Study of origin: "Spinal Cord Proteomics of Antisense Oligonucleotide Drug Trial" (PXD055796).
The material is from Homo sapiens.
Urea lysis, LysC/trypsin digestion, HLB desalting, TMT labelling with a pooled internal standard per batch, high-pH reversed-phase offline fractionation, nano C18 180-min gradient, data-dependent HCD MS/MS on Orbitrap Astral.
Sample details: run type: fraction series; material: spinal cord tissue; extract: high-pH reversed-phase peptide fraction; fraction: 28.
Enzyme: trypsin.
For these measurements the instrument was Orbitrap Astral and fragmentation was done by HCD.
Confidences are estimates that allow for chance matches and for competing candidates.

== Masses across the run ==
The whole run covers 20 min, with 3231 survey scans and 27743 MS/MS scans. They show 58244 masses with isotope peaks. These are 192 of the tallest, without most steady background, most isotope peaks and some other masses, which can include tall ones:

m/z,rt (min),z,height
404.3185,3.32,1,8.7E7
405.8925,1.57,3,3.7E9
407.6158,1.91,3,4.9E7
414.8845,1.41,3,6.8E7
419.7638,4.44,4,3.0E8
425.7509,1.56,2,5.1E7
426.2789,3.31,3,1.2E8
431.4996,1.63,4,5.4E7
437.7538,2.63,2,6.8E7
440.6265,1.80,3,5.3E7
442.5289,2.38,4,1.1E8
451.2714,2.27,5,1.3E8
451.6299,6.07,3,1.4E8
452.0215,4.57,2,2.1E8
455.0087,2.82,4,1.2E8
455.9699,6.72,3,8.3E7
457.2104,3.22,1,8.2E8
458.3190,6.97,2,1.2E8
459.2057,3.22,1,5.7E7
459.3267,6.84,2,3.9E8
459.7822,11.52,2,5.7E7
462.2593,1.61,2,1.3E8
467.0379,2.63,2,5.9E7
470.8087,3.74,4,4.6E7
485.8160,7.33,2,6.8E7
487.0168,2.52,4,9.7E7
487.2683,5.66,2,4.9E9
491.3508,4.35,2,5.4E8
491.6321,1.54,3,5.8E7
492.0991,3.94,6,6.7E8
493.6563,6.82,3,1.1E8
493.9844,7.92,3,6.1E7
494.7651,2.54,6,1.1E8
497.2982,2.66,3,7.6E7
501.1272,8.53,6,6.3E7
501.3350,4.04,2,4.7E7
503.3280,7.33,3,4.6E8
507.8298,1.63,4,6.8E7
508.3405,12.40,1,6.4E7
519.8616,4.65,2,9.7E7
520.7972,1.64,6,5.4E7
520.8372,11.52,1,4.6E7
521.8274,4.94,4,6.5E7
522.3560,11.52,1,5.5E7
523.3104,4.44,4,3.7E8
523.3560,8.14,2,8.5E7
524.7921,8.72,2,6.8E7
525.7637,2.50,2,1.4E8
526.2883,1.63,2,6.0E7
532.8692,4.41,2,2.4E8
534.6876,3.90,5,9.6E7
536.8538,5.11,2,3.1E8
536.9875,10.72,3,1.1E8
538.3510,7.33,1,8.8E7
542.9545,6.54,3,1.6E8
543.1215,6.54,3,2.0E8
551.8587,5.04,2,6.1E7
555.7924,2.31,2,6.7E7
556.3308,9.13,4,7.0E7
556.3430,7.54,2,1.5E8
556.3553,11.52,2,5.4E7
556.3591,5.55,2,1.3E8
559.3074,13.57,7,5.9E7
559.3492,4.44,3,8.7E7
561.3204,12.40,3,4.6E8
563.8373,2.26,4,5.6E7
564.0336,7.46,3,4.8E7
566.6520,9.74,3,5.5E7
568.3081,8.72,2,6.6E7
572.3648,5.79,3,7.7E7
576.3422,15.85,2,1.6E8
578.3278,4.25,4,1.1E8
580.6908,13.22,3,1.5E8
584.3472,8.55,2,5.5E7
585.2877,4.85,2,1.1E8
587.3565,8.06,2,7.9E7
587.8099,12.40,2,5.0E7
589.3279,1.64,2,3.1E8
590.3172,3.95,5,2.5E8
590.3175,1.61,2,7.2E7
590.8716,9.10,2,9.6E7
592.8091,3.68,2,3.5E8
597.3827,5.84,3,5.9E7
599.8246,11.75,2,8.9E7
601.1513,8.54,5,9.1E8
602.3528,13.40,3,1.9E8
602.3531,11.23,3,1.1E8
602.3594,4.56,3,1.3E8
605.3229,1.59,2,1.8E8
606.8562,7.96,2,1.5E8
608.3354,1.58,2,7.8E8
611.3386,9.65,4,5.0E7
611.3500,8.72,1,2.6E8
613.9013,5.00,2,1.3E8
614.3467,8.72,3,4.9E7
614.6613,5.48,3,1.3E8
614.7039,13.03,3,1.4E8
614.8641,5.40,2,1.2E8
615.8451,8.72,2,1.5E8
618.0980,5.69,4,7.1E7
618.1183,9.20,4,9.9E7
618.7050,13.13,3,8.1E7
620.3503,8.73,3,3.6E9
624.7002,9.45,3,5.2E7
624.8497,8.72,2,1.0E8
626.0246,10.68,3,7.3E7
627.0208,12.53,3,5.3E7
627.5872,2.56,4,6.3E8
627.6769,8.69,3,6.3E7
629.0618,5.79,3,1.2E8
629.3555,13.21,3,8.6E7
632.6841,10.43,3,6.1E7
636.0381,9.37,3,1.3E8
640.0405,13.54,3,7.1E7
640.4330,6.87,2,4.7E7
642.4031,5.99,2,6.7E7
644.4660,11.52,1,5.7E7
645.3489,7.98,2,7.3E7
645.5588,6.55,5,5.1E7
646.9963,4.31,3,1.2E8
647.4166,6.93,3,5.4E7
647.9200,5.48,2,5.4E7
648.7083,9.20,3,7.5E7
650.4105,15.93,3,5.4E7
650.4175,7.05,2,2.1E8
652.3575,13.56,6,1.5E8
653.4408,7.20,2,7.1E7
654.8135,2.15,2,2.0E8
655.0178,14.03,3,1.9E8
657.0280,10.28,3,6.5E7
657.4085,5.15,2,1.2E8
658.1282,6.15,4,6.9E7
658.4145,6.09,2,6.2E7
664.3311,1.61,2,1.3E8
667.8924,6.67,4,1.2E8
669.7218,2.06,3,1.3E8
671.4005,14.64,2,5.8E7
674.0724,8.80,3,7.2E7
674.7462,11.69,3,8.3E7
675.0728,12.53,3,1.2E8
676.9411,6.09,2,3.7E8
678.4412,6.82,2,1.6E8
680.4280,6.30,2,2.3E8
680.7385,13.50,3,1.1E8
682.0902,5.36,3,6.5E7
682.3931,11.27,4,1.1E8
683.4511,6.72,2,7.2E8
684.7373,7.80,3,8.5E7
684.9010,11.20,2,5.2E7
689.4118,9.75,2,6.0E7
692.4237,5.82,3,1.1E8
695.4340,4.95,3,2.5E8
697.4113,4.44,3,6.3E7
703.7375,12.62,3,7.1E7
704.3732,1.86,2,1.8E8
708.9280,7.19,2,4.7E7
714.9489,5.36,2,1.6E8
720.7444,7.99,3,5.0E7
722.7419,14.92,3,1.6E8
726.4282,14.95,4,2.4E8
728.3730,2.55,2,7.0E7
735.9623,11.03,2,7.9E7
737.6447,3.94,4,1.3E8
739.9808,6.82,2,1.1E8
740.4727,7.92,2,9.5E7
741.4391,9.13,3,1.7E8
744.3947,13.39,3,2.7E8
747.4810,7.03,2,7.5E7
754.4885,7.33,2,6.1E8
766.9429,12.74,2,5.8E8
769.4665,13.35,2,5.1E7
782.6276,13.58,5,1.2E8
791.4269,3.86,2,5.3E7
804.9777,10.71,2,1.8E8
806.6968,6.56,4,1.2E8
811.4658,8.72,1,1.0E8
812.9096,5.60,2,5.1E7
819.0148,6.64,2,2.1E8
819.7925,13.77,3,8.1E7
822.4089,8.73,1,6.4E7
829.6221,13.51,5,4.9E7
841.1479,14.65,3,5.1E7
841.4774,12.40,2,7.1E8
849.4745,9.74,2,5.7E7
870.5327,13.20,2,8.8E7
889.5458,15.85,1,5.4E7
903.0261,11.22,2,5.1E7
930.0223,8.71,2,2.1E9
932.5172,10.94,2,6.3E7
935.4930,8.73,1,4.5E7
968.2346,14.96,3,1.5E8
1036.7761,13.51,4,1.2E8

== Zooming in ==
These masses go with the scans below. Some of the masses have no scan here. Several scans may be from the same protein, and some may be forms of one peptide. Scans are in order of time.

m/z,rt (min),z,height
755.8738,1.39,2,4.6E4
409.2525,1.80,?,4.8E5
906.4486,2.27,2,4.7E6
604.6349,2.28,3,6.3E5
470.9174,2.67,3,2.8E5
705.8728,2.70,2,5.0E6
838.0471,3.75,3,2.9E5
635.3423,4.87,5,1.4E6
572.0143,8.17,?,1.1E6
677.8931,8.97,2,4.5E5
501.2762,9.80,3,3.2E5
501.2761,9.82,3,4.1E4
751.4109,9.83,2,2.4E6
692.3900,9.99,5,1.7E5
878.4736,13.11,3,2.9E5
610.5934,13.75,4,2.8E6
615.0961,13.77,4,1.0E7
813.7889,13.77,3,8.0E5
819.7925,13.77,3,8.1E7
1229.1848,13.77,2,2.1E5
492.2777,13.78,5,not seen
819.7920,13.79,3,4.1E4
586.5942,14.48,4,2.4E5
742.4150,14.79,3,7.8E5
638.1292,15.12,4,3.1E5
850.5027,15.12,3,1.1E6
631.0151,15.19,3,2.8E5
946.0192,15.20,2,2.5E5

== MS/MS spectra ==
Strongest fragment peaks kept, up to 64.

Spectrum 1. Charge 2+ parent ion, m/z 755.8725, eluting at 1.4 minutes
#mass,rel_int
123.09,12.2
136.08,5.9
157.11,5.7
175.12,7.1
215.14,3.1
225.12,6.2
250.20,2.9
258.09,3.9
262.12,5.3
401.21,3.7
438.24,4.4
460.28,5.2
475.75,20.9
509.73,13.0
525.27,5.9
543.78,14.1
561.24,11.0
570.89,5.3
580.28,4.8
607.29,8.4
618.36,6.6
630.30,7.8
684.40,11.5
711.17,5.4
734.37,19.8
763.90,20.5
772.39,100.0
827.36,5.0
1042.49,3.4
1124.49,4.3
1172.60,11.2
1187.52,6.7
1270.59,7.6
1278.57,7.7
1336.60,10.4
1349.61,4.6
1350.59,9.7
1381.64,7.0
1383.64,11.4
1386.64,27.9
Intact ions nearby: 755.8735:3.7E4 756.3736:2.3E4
Annotated peaks: 175.12 -> y1, 401.21 -> y3, 561.24 -> y4, 827.36 -> y6, 684.40 -> b3, 475.75 -> b5^2+, 1336.60 -> b8
Assignment: (+304.21)-HLEHEC(+57.02)PER
Match probability: 0.95

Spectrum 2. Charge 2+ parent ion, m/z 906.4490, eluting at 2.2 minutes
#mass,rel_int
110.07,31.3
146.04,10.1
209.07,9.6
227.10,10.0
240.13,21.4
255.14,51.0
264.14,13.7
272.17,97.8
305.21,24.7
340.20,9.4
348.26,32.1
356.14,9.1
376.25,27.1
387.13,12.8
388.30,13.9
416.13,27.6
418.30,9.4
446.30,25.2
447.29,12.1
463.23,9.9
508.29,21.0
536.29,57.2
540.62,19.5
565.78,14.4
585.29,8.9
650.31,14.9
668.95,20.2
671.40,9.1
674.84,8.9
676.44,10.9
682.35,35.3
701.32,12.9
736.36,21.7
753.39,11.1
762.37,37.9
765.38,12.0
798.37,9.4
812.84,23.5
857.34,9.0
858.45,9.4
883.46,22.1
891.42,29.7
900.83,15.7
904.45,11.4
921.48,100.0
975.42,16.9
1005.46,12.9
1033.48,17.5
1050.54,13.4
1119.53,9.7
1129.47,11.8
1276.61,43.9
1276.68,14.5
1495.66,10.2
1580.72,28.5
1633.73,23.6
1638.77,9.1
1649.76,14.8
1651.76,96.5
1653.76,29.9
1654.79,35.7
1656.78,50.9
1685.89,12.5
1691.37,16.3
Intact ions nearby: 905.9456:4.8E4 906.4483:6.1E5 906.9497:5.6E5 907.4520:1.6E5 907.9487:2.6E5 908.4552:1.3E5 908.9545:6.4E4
Annotated peaks: 272.17 -> y2, 585.29 -> y5, 682.35 -> y6, 753.39 -> y7, 921.48 -> y9, 1276.61 -> y12, 376.25 -> b1, 536.29 -> b2, 762.37 -> b4, 891.42 -> b5, 255.14 -> y2-17, 736.36 -> y7-17, 904.45 -> y9-17, 1033.48 -> y10-17, 348.26 -> a1, 508.29 -> a2, 227.10 -> int(PE), 240.13 -> int(PAA), 356.14 -> int(PEE), 387.13 -> int(C(+57.02)PE), 305.21 -> tag ion
Assignment: (+304.21)-AC(+57.02)PEEPAAPSPEPR
Match probability: 0.99

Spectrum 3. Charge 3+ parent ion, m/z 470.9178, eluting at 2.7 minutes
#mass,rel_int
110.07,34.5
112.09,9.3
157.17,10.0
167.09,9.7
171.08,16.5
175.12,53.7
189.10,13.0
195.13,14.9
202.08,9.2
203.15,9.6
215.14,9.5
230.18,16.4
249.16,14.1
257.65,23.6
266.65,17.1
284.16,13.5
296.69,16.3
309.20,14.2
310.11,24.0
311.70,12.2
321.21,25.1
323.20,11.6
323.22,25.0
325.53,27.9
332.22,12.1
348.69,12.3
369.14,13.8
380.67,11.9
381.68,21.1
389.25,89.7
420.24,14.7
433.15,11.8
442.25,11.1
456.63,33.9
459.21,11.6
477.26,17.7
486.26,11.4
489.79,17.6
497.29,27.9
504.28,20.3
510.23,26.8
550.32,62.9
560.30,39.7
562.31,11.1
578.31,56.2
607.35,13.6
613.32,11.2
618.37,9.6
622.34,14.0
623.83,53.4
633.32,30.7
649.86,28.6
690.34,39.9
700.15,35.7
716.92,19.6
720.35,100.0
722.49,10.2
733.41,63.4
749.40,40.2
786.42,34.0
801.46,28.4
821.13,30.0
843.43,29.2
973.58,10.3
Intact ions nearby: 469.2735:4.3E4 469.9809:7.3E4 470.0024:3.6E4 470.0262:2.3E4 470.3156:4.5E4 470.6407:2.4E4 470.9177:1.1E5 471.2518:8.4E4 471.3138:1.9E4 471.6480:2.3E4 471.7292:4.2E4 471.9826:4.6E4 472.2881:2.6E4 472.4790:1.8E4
Annotated peaks: 175.12 -> y1, 389.25 -> y3, 195.13 -> y3^2+, 504.28 -> y4, 633.32 -> y5, 720.35 -> y6, 420.24 -> b1, 477.26 -> b2, 578.31 -> b3, 486.26 -> y4-18, 560.30 -> b3-18, 550.32 -> a3, 433.15 -> int(SEDT), 112.09 -> imm R-17
Assignment: (+304.21)-DGTISEDTIR
Match probability: 0.99

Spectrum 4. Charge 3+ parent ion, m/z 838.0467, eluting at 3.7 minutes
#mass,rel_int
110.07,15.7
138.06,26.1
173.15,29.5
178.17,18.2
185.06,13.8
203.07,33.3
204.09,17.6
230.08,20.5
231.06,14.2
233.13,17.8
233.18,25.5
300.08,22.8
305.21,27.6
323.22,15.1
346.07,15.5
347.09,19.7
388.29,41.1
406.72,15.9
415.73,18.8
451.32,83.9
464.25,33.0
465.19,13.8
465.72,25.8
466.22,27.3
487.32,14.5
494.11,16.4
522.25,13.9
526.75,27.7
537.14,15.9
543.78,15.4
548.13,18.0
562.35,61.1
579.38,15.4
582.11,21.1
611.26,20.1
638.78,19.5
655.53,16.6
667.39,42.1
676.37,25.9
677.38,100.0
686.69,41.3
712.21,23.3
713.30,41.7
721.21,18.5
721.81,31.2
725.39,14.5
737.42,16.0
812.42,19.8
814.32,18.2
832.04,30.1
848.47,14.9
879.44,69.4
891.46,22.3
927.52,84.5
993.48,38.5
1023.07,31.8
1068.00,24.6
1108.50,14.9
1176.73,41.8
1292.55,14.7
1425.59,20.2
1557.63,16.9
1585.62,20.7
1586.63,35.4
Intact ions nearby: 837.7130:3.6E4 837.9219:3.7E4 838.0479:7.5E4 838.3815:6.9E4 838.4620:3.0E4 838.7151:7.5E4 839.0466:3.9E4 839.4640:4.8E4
Annotated peaks: 451.32 -> y1, 667.39 -> y3, 415.73 -> y4^2+, 927.52 -> y5, 464.25 -> y5^2+, 562.35 -> b3, 677.38 -> b4, 879.44 -> b6, 993.48 -> b7, 1108.50 -> b8, 1425.59 -> b11, 1585.62 -> b12, 406.72 -> y4-18^2+, 1292.55 -> b10-18, 1557.63 -> a12, 832.04 -> parent-18^3+, 305.21 -> tag ion, 1586.63 -> b12 iso1
Assignment: (+304.21)-GSLDSDNDDSDC(+57.02)PYSEK(+304.21)
Match probability: 0.99

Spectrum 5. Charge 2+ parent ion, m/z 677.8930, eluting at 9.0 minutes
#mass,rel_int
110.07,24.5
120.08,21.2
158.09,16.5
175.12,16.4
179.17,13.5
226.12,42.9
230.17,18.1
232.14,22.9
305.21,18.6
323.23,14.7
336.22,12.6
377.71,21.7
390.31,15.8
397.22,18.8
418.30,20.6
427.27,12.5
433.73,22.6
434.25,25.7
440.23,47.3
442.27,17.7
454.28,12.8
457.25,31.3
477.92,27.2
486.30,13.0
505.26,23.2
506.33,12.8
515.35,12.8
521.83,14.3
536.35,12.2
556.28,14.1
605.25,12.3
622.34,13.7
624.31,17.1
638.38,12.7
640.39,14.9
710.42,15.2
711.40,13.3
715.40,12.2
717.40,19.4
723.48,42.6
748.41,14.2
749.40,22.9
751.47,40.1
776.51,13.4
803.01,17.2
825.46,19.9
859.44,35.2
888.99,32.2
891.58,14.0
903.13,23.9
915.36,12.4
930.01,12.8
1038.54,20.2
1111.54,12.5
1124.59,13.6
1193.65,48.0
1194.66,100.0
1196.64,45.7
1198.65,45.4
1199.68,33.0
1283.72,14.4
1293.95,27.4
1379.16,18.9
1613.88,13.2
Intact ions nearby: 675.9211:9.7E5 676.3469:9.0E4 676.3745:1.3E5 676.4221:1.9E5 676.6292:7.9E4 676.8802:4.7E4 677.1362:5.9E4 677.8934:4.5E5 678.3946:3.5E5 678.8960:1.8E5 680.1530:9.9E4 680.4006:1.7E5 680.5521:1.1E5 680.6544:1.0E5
Annotated peaks: 175.12 -> y1, 232.14 -> y2, 457.25 -> y4, 717.40 -> y6, 418.30 -> b1, 638.38 -> b3, 751.47 -> b4, 158.09 -> y1-17, 440.23 -> y4-17, 390.31 -> a1, 120.08 -> imm F, 305.21 -> tag ion
Assignment: (+304.21)-LYGIFPQGR
Match probability: 0.99

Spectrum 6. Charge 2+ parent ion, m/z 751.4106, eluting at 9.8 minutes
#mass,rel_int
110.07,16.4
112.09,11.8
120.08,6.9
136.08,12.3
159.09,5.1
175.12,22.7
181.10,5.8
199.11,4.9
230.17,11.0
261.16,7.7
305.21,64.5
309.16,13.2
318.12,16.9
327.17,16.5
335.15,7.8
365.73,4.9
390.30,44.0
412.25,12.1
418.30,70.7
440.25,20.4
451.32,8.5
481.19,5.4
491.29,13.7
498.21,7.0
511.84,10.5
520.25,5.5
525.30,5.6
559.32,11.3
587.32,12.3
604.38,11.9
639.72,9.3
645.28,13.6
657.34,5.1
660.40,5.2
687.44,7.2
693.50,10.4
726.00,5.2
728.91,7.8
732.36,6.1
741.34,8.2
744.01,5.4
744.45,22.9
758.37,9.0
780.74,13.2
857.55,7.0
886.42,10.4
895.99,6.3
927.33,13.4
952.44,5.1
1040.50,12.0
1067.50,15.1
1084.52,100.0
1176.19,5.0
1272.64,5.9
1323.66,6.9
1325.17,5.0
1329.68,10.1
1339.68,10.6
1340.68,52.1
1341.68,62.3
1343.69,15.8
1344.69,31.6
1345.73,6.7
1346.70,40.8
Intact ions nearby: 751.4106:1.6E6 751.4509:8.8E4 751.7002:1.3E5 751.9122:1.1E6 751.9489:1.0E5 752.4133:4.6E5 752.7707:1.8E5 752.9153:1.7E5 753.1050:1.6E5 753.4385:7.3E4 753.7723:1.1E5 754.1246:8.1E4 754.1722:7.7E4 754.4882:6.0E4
Annotated peaks: 175.12 -> y1, 335.15 -> y2, 498.21 -> y3, 645.28 -> y4, 758.37 -> y5, 886.42 -> y6, 1084.52 -> y8, 418.30 -> b1, 744.45 -> b4, 857.55 -> b5, 318.12 -> y2-17, 481.19 -> y3-17, 741.34 -> y5-17, 1067.50 -> y8-17, 390.30 -> a1, 309.16 -> int(PTQ-18), 327.17 -> int(PTQ), 440.25 -> int(PTQL), 587.32 -> int(PTQLF), 112.09 -> imm R-17, 120.08 -> imm F, 136.08 -> imm Y, 305.21 -> tag ion
Assignment: (+304.21)-IPTQLFYC(+57.02)R
Match probability: 0.99

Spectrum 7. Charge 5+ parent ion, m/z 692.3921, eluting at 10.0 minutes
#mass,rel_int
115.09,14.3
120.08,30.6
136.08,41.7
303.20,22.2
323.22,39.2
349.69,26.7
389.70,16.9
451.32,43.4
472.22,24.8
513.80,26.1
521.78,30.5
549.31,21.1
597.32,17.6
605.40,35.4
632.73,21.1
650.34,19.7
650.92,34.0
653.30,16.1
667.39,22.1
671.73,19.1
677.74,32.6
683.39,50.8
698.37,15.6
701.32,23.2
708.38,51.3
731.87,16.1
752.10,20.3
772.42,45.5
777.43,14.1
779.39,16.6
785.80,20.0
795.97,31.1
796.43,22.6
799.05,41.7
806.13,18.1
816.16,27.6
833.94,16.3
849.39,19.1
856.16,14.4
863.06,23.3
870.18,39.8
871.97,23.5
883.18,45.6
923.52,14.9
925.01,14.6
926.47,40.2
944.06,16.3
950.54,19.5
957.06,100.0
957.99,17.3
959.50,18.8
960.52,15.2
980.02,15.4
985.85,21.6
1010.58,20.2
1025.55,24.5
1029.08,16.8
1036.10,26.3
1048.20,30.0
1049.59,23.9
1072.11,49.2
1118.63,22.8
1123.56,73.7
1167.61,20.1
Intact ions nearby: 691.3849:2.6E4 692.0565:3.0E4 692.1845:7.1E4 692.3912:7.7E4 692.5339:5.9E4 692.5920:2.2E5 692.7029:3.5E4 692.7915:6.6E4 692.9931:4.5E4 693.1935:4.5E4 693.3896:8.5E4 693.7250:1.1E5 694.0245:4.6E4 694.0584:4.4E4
Annotated peaks: -
Assignment: no confident match

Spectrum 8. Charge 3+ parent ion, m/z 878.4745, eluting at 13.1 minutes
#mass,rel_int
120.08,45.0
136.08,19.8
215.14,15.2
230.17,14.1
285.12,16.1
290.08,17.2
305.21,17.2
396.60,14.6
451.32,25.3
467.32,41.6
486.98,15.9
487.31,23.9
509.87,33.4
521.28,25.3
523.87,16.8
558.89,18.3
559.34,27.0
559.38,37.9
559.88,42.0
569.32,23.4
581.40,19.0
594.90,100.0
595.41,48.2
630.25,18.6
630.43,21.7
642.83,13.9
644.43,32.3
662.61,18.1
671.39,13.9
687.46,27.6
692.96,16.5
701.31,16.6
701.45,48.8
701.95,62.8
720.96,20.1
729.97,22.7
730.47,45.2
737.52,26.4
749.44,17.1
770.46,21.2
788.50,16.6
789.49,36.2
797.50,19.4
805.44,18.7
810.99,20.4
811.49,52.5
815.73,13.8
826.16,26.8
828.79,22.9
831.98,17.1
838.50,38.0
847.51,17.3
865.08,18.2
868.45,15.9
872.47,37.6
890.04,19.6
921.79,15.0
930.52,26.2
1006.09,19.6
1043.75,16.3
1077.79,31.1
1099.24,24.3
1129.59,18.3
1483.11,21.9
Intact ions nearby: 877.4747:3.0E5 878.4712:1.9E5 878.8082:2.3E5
Annotated peaks: 737.52 -> b1, 467.32 -> b3^2+, 523.87 -> b4^2+, 559.38 -> b5^2+, 594.90 -> b6^2+, 644.43 -> b7^2+, 701.45 -> b8^2+, 729.97 -> b9^2+, 811.49 -> b10^2+, 1006.09 -> b15^2+, 720.96 -> b9-18^2+, 838.50 -> b11-17^2+, 872.47 -> parent-18^3+, 120.08 -> imm F, 136.08 -> imm Y, 305.21 -> tag ion, 559.88 -> b5^2+ iso1, 701.95 -> b8^2+ iso1
Assignment: (+304.21)-K(+304.21)PVIAAVNGYAFGGGC(+57.02)ELAM
Match probability: 0.99

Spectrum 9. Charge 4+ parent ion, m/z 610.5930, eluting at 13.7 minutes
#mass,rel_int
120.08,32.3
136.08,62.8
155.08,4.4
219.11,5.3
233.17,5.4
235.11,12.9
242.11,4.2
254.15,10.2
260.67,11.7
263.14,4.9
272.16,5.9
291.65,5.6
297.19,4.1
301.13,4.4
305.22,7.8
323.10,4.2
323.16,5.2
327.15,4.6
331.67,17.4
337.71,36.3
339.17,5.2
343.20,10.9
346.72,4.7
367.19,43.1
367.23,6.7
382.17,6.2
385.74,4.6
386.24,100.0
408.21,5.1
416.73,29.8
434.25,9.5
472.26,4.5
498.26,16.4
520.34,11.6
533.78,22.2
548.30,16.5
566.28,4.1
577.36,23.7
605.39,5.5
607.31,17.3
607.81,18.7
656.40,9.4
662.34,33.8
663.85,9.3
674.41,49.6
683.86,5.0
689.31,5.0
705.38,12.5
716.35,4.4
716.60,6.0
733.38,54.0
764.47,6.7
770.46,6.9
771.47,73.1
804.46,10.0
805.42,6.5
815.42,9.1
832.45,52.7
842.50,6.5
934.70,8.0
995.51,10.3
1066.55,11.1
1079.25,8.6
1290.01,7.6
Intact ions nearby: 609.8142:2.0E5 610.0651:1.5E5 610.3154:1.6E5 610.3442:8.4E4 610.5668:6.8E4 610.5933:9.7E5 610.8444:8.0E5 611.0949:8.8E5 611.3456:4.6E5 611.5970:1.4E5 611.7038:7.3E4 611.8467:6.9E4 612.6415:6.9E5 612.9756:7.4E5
Annotated peaks: 520.34 -> y2, 260.67 -> y2^2+, 577.36 -> y3, 674.41 -> y4, 337.71 -> y4^2+, 771.47 -> y5, 386.24 -> y5^2+, 842.50 -> y6, 804.46 -> y13^2+, 434.25 -> b1, 548.30 -> b2, 662.34 -> b3, 733.38 -> b4, 832.45 -> b5, 995.51 -> b6, 1066.55 -> b7, 656.40 -> y4-18, 716.35 -> b4-17, 815.42 -> b5-17, 705.38 -> a4, 155.08 -> int(PG), 219.11 -> int(AF), 235.11 -> int(YA), 254.15 -> int(GLT-18), 263.14 -> int(VY), 272.16 -> int(GLT), 382.17 -> int(YAF), 120.08 -> imm F, 136.08 -> imm Y, 305.22 -> tag ion
Assignment: (+304.21)-ENNAVYAFLGLTAPPGS(-18.01)K(+304.21)
Match probability: 0.90

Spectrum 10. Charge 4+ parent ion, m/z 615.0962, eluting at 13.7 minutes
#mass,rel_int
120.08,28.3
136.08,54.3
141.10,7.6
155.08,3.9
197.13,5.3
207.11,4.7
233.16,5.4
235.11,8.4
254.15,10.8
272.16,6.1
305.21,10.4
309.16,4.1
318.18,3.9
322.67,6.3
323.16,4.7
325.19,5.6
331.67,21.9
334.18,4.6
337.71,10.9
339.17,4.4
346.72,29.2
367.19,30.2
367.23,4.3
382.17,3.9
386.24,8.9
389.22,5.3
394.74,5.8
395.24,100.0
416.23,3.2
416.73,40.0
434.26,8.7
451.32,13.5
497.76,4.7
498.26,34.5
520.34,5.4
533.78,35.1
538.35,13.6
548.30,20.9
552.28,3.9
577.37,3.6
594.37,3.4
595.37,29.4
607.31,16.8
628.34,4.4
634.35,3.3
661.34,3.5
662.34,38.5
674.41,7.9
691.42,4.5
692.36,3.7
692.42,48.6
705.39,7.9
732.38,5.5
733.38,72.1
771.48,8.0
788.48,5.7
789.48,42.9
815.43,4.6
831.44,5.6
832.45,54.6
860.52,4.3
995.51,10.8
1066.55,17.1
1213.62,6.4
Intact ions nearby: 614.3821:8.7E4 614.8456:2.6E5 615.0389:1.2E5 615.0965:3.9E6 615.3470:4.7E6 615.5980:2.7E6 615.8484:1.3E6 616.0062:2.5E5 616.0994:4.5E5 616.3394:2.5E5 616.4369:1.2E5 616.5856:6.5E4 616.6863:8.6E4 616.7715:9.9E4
Compared with scan 9, this peptide measures about 18.01 Da heavier. The peaks in common include scan 9's b1, b2, b3, b4, b5, b6 and b7. Shifted by that mass, divided by the ion's charge: scan 9's y2 to 538.35, y3 to 595.37, y4 to 692.42, y4^2+ to 346.72, y5 to 789.48.
Annotated peaks: 451.32 -> y1, 538.35 -> y2, 595.37 -> y3, 692.42 -> y4, 346.72 -> y4^2+, 789.48 -> y5, 395.24 -> y5^2+, 860.52 -> y6, 434.26 -> b1, 548.30 -> b2, 662.34 -> b3, 733.38 -> b4, 832.45 -> b5, 995.51 -> b6, 1066.55 -> b7, 1213.62 -> b8, 520.34 -> y2-18, 577.37 -> y3-18, 674.41 -> y4-18, 337.71 -> y4-18^2+, 771.48 -> y5-18, 386.24 -> y5-18^2+, 634.35 -> a3, 705.39 -> a4, 155.08 -> int(PG), 207.11 -> int(YA-28), 235.11 -> int(YA), 254.15 -> int(GLT-18), 272.16 -> int(GLT), 318.18 -> int(FLG), 334.18 -> int(AVY), 339.17 -> int(PPGS), 382.17 -> int(YAF), 389.22 -> int(AFLG), 120.08 -> imm F, 136.08 -> imm Y, 305.21 -> tag ion
Assignment: (+304.21)-ENNAVYAFLGLTAPPGSK(+304.21)
Match probability: 0.99

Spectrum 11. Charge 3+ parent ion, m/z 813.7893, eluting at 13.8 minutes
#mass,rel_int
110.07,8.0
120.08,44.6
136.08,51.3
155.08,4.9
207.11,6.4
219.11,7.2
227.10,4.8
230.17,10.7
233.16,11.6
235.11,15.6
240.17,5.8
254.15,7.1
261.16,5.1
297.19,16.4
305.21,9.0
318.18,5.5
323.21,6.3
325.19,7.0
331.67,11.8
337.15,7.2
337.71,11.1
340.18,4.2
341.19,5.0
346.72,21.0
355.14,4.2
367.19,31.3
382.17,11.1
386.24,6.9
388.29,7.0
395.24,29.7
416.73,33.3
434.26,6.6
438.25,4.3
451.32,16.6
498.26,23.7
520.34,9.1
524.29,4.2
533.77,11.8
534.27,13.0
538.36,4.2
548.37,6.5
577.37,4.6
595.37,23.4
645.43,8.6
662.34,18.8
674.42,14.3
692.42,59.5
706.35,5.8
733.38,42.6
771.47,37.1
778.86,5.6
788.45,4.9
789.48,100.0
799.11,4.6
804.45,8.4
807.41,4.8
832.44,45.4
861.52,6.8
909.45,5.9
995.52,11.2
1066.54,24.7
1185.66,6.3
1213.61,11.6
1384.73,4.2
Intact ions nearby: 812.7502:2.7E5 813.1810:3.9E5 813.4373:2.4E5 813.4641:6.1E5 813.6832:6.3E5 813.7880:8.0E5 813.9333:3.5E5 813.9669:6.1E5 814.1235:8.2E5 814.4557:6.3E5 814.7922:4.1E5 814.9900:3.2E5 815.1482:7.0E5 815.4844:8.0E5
Same neutral mass and time as scan 9, whose b7, y2, y3, y4, y4^2+, y5, y5^2+ and y13^2+ are here too. So it is probably the same peptide, although on its own this scan gives no match.
Annotated peaks: -
Assignment: unassigned

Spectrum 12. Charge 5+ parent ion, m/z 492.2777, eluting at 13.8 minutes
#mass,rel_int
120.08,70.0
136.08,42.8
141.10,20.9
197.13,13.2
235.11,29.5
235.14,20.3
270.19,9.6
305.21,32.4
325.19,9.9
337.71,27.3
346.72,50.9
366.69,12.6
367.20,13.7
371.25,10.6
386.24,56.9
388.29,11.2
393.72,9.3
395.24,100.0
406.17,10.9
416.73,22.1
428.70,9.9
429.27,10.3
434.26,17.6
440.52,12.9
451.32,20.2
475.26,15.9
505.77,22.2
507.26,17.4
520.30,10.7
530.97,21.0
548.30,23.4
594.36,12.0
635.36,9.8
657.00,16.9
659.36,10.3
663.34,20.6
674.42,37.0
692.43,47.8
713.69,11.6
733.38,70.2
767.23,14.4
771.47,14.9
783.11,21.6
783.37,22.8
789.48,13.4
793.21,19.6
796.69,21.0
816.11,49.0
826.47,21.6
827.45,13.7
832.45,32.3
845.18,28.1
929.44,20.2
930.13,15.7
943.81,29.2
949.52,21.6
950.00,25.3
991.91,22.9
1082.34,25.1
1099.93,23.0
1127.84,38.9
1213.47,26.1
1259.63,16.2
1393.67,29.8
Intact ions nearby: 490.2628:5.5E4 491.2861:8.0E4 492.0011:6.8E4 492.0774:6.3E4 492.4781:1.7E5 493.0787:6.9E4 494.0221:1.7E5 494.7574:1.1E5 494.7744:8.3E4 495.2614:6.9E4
The same neutral mass as scan 10, at another charge and at about the same time. The peaks in common include scan 10's b2, b4, b5, y1, y4, y4^2+, y5 and y5^2+.
Annotated peaks: 451.32 -> y1, 692.43 -> y4, 346.72 -> y4^2+, 789.48 -> y5, 395.24 -> y5^2+, 434.26 -> b1, 548.30 -> b2, 733.38 -> b4, 832.45 -> b5, 674.42 -> y4-18, 337.71 -> y4-18^2+, 771.47 -> y5-18, 386.24 -> y5-18^2+, 520.30 -> a2, 235.11 -> int(YA), 367.20 -> int(TAPP), 120.08 -> imm F, 136.08 -> imm Y, 305.21 -> tag ion
Assignment: (+304.21)-ENNAVYAFLGLTAPPGSK(+304.21)
Match probability: 0.90

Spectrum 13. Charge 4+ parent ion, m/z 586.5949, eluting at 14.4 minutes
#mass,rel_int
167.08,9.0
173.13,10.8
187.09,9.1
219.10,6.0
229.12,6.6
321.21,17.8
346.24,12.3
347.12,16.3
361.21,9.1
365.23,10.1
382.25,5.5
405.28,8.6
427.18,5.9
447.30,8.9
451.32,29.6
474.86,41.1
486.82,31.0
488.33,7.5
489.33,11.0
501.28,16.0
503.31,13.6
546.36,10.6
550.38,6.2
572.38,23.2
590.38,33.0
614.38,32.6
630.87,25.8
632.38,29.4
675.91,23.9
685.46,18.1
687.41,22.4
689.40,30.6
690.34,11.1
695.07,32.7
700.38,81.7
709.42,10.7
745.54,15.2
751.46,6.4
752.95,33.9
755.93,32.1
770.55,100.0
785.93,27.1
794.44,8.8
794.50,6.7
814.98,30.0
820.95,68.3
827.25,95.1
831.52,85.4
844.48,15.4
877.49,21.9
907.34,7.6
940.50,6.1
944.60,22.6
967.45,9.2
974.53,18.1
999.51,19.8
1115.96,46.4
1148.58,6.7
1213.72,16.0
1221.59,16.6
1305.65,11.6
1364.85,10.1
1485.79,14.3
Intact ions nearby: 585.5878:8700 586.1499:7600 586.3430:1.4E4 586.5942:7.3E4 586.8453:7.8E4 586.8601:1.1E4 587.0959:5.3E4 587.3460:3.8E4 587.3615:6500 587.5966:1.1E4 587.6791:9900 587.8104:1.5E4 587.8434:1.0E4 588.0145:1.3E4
Annotated peaks: 451.32 -> y1, 550.38 -> y2, 974.53 -> y5, 700.38 -> y9^2+, 820.95 -> y12^2+, 877.49 -> y13^2+, 489.33 -> b2, 590.38 -> b3, 831.52 -> b6, 944.60 -> b7, 572.38 -> b3-18, 685.46 -> b4-18, 690.34 -> int(PQSIIE(+21.98))
Assignment: (+304.21)-AITIAGIPQSIIEC(+57.02)VK(+304.21), carrying a sodium ion in place of a proton (+21.982 Da) at an undetermined site
Match probability: 0.90

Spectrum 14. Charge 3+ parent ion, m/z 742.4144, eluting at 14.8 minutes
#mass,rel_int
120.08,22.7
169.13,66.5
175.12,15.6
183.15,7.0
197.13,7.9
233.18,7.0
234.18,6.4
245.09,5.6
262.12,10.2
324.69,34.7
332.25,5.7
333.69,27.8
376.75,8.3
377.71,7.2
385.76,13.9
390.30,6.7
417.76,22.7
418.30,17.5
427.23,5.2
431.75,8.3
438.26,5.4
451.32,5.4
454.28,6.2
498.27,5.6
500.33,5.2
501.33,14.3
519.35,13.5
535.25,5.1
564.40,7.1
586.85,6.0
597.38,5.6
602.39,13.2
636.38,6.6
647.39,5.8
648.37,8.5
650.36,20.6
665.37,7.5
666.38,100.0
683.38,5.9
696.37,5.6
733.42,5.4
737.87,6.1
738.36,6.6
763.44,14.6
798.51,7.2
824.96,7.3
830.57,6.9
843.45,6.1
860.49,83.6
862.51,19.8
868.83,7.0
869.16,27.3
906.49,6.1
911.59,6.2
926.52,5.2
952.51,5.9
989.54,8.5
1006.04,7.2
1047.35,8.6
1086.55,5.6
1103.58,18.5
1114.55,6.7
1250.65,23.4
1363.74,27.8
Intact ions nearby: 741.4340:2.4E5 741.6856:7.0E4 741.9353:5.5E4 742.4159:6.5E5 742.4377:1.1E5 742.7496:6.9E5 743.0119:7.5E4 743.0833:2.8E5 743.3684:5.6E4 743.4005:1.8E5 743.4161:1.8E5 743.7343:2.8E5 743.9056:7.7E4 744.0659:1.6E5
Annotated peaks: 175.12 -> y1, 650.36 -> y5, 860.49 -> y7, 989.54 -> y8, 1103.58 -> y9, 1250.65 -> y10, 1363.74 -> y11, 418.30 -> b1, 519.35 -> b2, 666.38 -> b3, 763.44 -> b4, 862.51 -> b5, 1086.55 -> y9-17, 501.33 -> b2-18, 602.39 -> b3-64, 648.37 -> b3-18, 798.51 -> b5-64, 911.59 -> b6-64, 390.30 -> a1, 169.13 -> int(PV-28), 197.13 -> int(PV), 262.12 -> int(FN), 120.08 -> imm F
Assignment: (+304.21)-ITM(+15.99)PVIFNEPLSFLQR
Match probability: 0.99

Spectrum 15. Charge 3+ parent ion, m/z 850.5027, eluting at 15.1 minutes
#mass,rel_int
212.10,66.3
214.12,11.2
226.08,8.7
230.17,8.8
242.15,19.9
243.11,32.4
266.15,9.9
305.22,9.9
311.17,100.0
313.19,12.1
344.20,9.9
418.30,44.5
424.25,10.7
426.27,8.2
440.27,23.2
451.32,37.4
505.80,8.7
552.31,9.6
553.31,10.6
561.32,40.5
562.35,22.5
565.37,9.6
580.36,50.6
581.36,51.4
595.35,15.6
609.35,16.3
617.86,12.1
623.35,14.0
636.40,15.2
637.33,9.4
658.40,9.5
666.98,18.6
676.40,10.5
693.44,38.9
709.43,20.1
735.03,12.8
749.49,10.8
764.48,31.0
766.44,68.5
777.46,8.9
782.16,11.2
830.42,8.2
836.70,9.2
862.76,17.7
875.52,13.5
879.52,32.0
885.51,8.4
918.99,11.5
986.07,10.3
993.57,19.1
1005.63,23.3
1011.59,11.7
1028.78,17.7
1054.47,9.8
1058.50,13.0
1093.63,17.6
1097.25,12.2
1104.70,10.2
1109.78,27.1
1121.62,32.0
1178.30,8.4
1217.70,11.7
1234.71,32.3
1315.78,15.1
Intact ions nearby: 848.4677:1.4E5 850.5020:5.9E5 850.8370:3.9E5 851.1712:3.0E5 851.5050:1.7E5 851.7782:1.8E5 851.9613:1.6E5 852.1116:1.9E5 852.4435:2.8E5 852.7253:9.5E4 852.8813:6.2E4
Annotated peaks: 451.32 -> y1, 580.36 -> y2, 693.44 -> y3, 764.48 -> y4, 1005.63 -> y6, 1104.70 -> y7, 1315.78 -> y9, 658.40 -> y9^2+, 418.30 -> b1, 581.36 -> b2, 709.43 -> b3, 766.44 -> b4, 879.52 -> b5, 993.57 -> b6, 1121.62 -> b7, 1234.71 -> b8, 562.35 -> y2-18, 875.52 -> y5-17, 1217.70 -> b8-17, 1093.63 -> a7, 212.10 -> int(PN), 214.12 -> int(NV), 242.15 -> int(QL), 243.11 -> int(NQ), 311.17 -> int(PNV), 313.19 -> int(IQA), 424.25 -> int(LPNV), 552.31 -> int(PNVIQ), 623.35 -> int(PNVIQA)
Assignment: (+304.21)-LYQGINQLPNVIQALEK(+304.21)
Match probability: 0.99

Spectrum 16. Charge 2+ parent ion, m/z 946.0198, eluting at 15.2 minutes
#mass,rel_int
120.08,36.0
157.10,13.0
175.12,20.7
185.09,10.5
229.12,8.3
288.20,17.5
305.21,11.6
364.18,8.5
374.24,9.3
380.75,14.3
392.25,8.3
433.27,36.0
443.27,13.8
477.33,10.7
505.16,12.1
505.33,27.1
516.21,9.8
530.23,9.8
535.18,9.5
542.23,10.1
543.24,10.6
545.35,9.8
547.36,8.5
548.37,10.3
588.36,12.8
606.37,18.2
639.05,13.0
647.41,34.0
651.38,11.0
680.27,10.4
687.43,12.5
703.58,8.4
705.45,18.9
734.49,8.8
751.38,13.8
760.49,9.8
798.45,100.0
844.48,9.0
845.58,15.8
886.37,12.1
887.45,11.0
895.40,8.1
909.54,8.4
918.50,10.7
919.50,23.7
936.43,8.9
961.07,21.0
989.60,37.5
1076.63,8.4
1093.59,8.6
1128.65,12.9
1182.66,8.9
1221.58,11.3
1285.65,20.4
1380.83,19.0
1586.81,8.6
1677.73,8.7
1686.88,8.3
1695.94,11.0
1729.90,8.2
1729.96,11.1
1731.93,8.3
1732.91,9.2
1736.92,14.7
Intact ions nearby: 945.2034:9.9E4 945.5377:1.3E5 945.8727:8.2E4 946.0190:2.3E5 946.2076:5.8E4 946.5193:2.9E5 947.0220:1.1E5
Annotated peaks: 175.12 -> y1, 288.20 -> y2, 651.38 -> y5, 798.45 -> y6, 1285.65 -> y10, 392.25 -> b1, 505.33 -> b2, 606.37 -> b3, 705.45 -> b4, 1093.59 -> b7, 588.36 -> b3-18, 687.43 -> b4-18, 477.33 -> a2, 364.18 -> int(YSL), 120.08 -> imm F
Assignment: (+304.21)-SITVIC(+57.02)DFYSLIR
Match probability: 0.99

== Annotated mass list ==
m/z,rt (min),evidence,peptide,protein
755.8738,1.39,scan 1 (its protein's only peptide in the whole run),(+304.21)-HLEHEC(+57.02)PER,TRAF2 (rests on one peptide)
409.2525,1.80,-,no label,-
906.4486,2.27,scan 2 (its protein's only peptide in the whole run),(+304.21)-AC(+57.02)PEEPAAPSPEPR,KBTBD11 (rests on one peptide)
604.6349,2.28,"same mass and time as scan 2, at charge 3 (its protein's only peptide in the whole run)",(+304.21)-AC(+57.02)PEEPAAPSPEPR,KBTBD11 (rests on one peptide)
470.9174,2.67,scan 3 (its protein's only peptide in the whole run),(+304.21)-DGTISEDTIR,TSG101 (rests on one peptide)
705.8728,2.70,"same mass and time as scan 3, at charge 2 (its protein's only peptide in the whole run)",(+304.21)-DGTISEDTIR,TSG101 (rests on one peptide)
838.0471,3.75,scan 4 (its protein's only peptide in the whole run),(+304.21)-GSLDSDNDDSDC(+57.02)PYSEK(+304.21),SLC4A4 (rests on one peptide)
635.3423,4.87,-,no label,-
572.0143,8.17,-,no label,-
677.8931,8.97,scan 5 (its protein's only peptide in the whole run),(+304.21)-LYGIFPQGR,CHKA (rests on one peptide)
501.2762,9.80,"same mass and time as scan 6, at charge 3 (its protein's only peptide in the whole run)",(+304.21)-IPTQLFYC(+57.02)R,LRRC8A (rests on one peptide)
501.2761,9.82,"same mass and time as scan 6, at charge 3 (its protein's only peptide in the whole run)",(+304.21)-IPTQLFYC(+57.02)R,LRRC8A (rests on one peptide)
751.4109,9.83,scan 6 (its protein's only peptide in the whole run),(+304.21)-IPTQLFYC(+57.02)R,LRRC8A (rests on one peptide)
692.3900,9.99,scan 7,no label,-
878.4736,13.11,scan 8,(+304.21)-K(+304.21)PVIAAVNGYAFGGGC(+57.02)ELAM,ECHS1
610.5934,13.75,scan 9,(+304.21)-ENNAVYAFLGLTAPPGS(-18.01)K(+304.21),SH3BGRL
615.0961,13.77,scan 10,(+304.21)-ENNAVYAFLGLTAPPGSK(+304.21),SH3BGRL
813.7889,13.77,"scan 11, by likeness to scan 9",(+304.21)-ENNAVYAFLGLTAPPGS(-18.01)K(+304.21),SH3BGRL
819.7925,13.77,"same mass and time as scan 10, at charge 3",(+304.21)-ENNAVYAFLGLTAPPGSK(+304.21),SH3BGRL
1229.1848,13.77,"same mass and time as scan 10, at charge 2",(+304.21)-ENNAVYAFLGLTAPPGSK(+304.21),SH3BGRL
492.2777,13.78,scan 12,(+304.21)-ENNAVYAFLGLTAPPGSK(+304.21),SH3BGRL
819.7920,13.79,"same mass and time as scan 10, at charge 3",(+304.21)-ENNAVYAFLGLTAPPGSK(+304.21),SH3BGRL
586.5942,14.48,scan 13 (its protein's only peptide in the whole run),(+304.21)-AITIAGIPQSIIEC(+57.02)VK(+304.21) + a sodium ion in place of a proton (+21.982 Da) (site open),PCBP2 (rests on one peptide)
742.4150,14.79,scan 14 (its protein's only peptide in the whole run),(+304.21)-ITM(+15.99)PVIFNEPLSFLQR,OSBPL1A (rests on one peptide)
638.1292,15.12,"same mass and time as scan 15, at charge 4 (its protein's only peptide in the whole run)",(+304.21)-LYQGINQLPNVIQALEK(+304.21),MSH2 (rests on one peptide)
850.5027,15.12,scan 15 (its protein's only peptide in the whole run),(+304.21)-LYQGINQLPNVIQALEK(+304.21),MSH2 (rests on one peptide)
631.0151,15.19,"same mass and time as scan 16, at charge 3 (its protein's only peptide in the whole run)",(+304.21)-SITVIC(+57.02)DFYSLIR,HSDL1 (rests on one peptide)
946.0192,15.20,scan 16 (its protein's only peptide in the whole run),(+304.21)-SITVIC(+57.02)DFYSLIR,HSDL1 (rests on one peptide)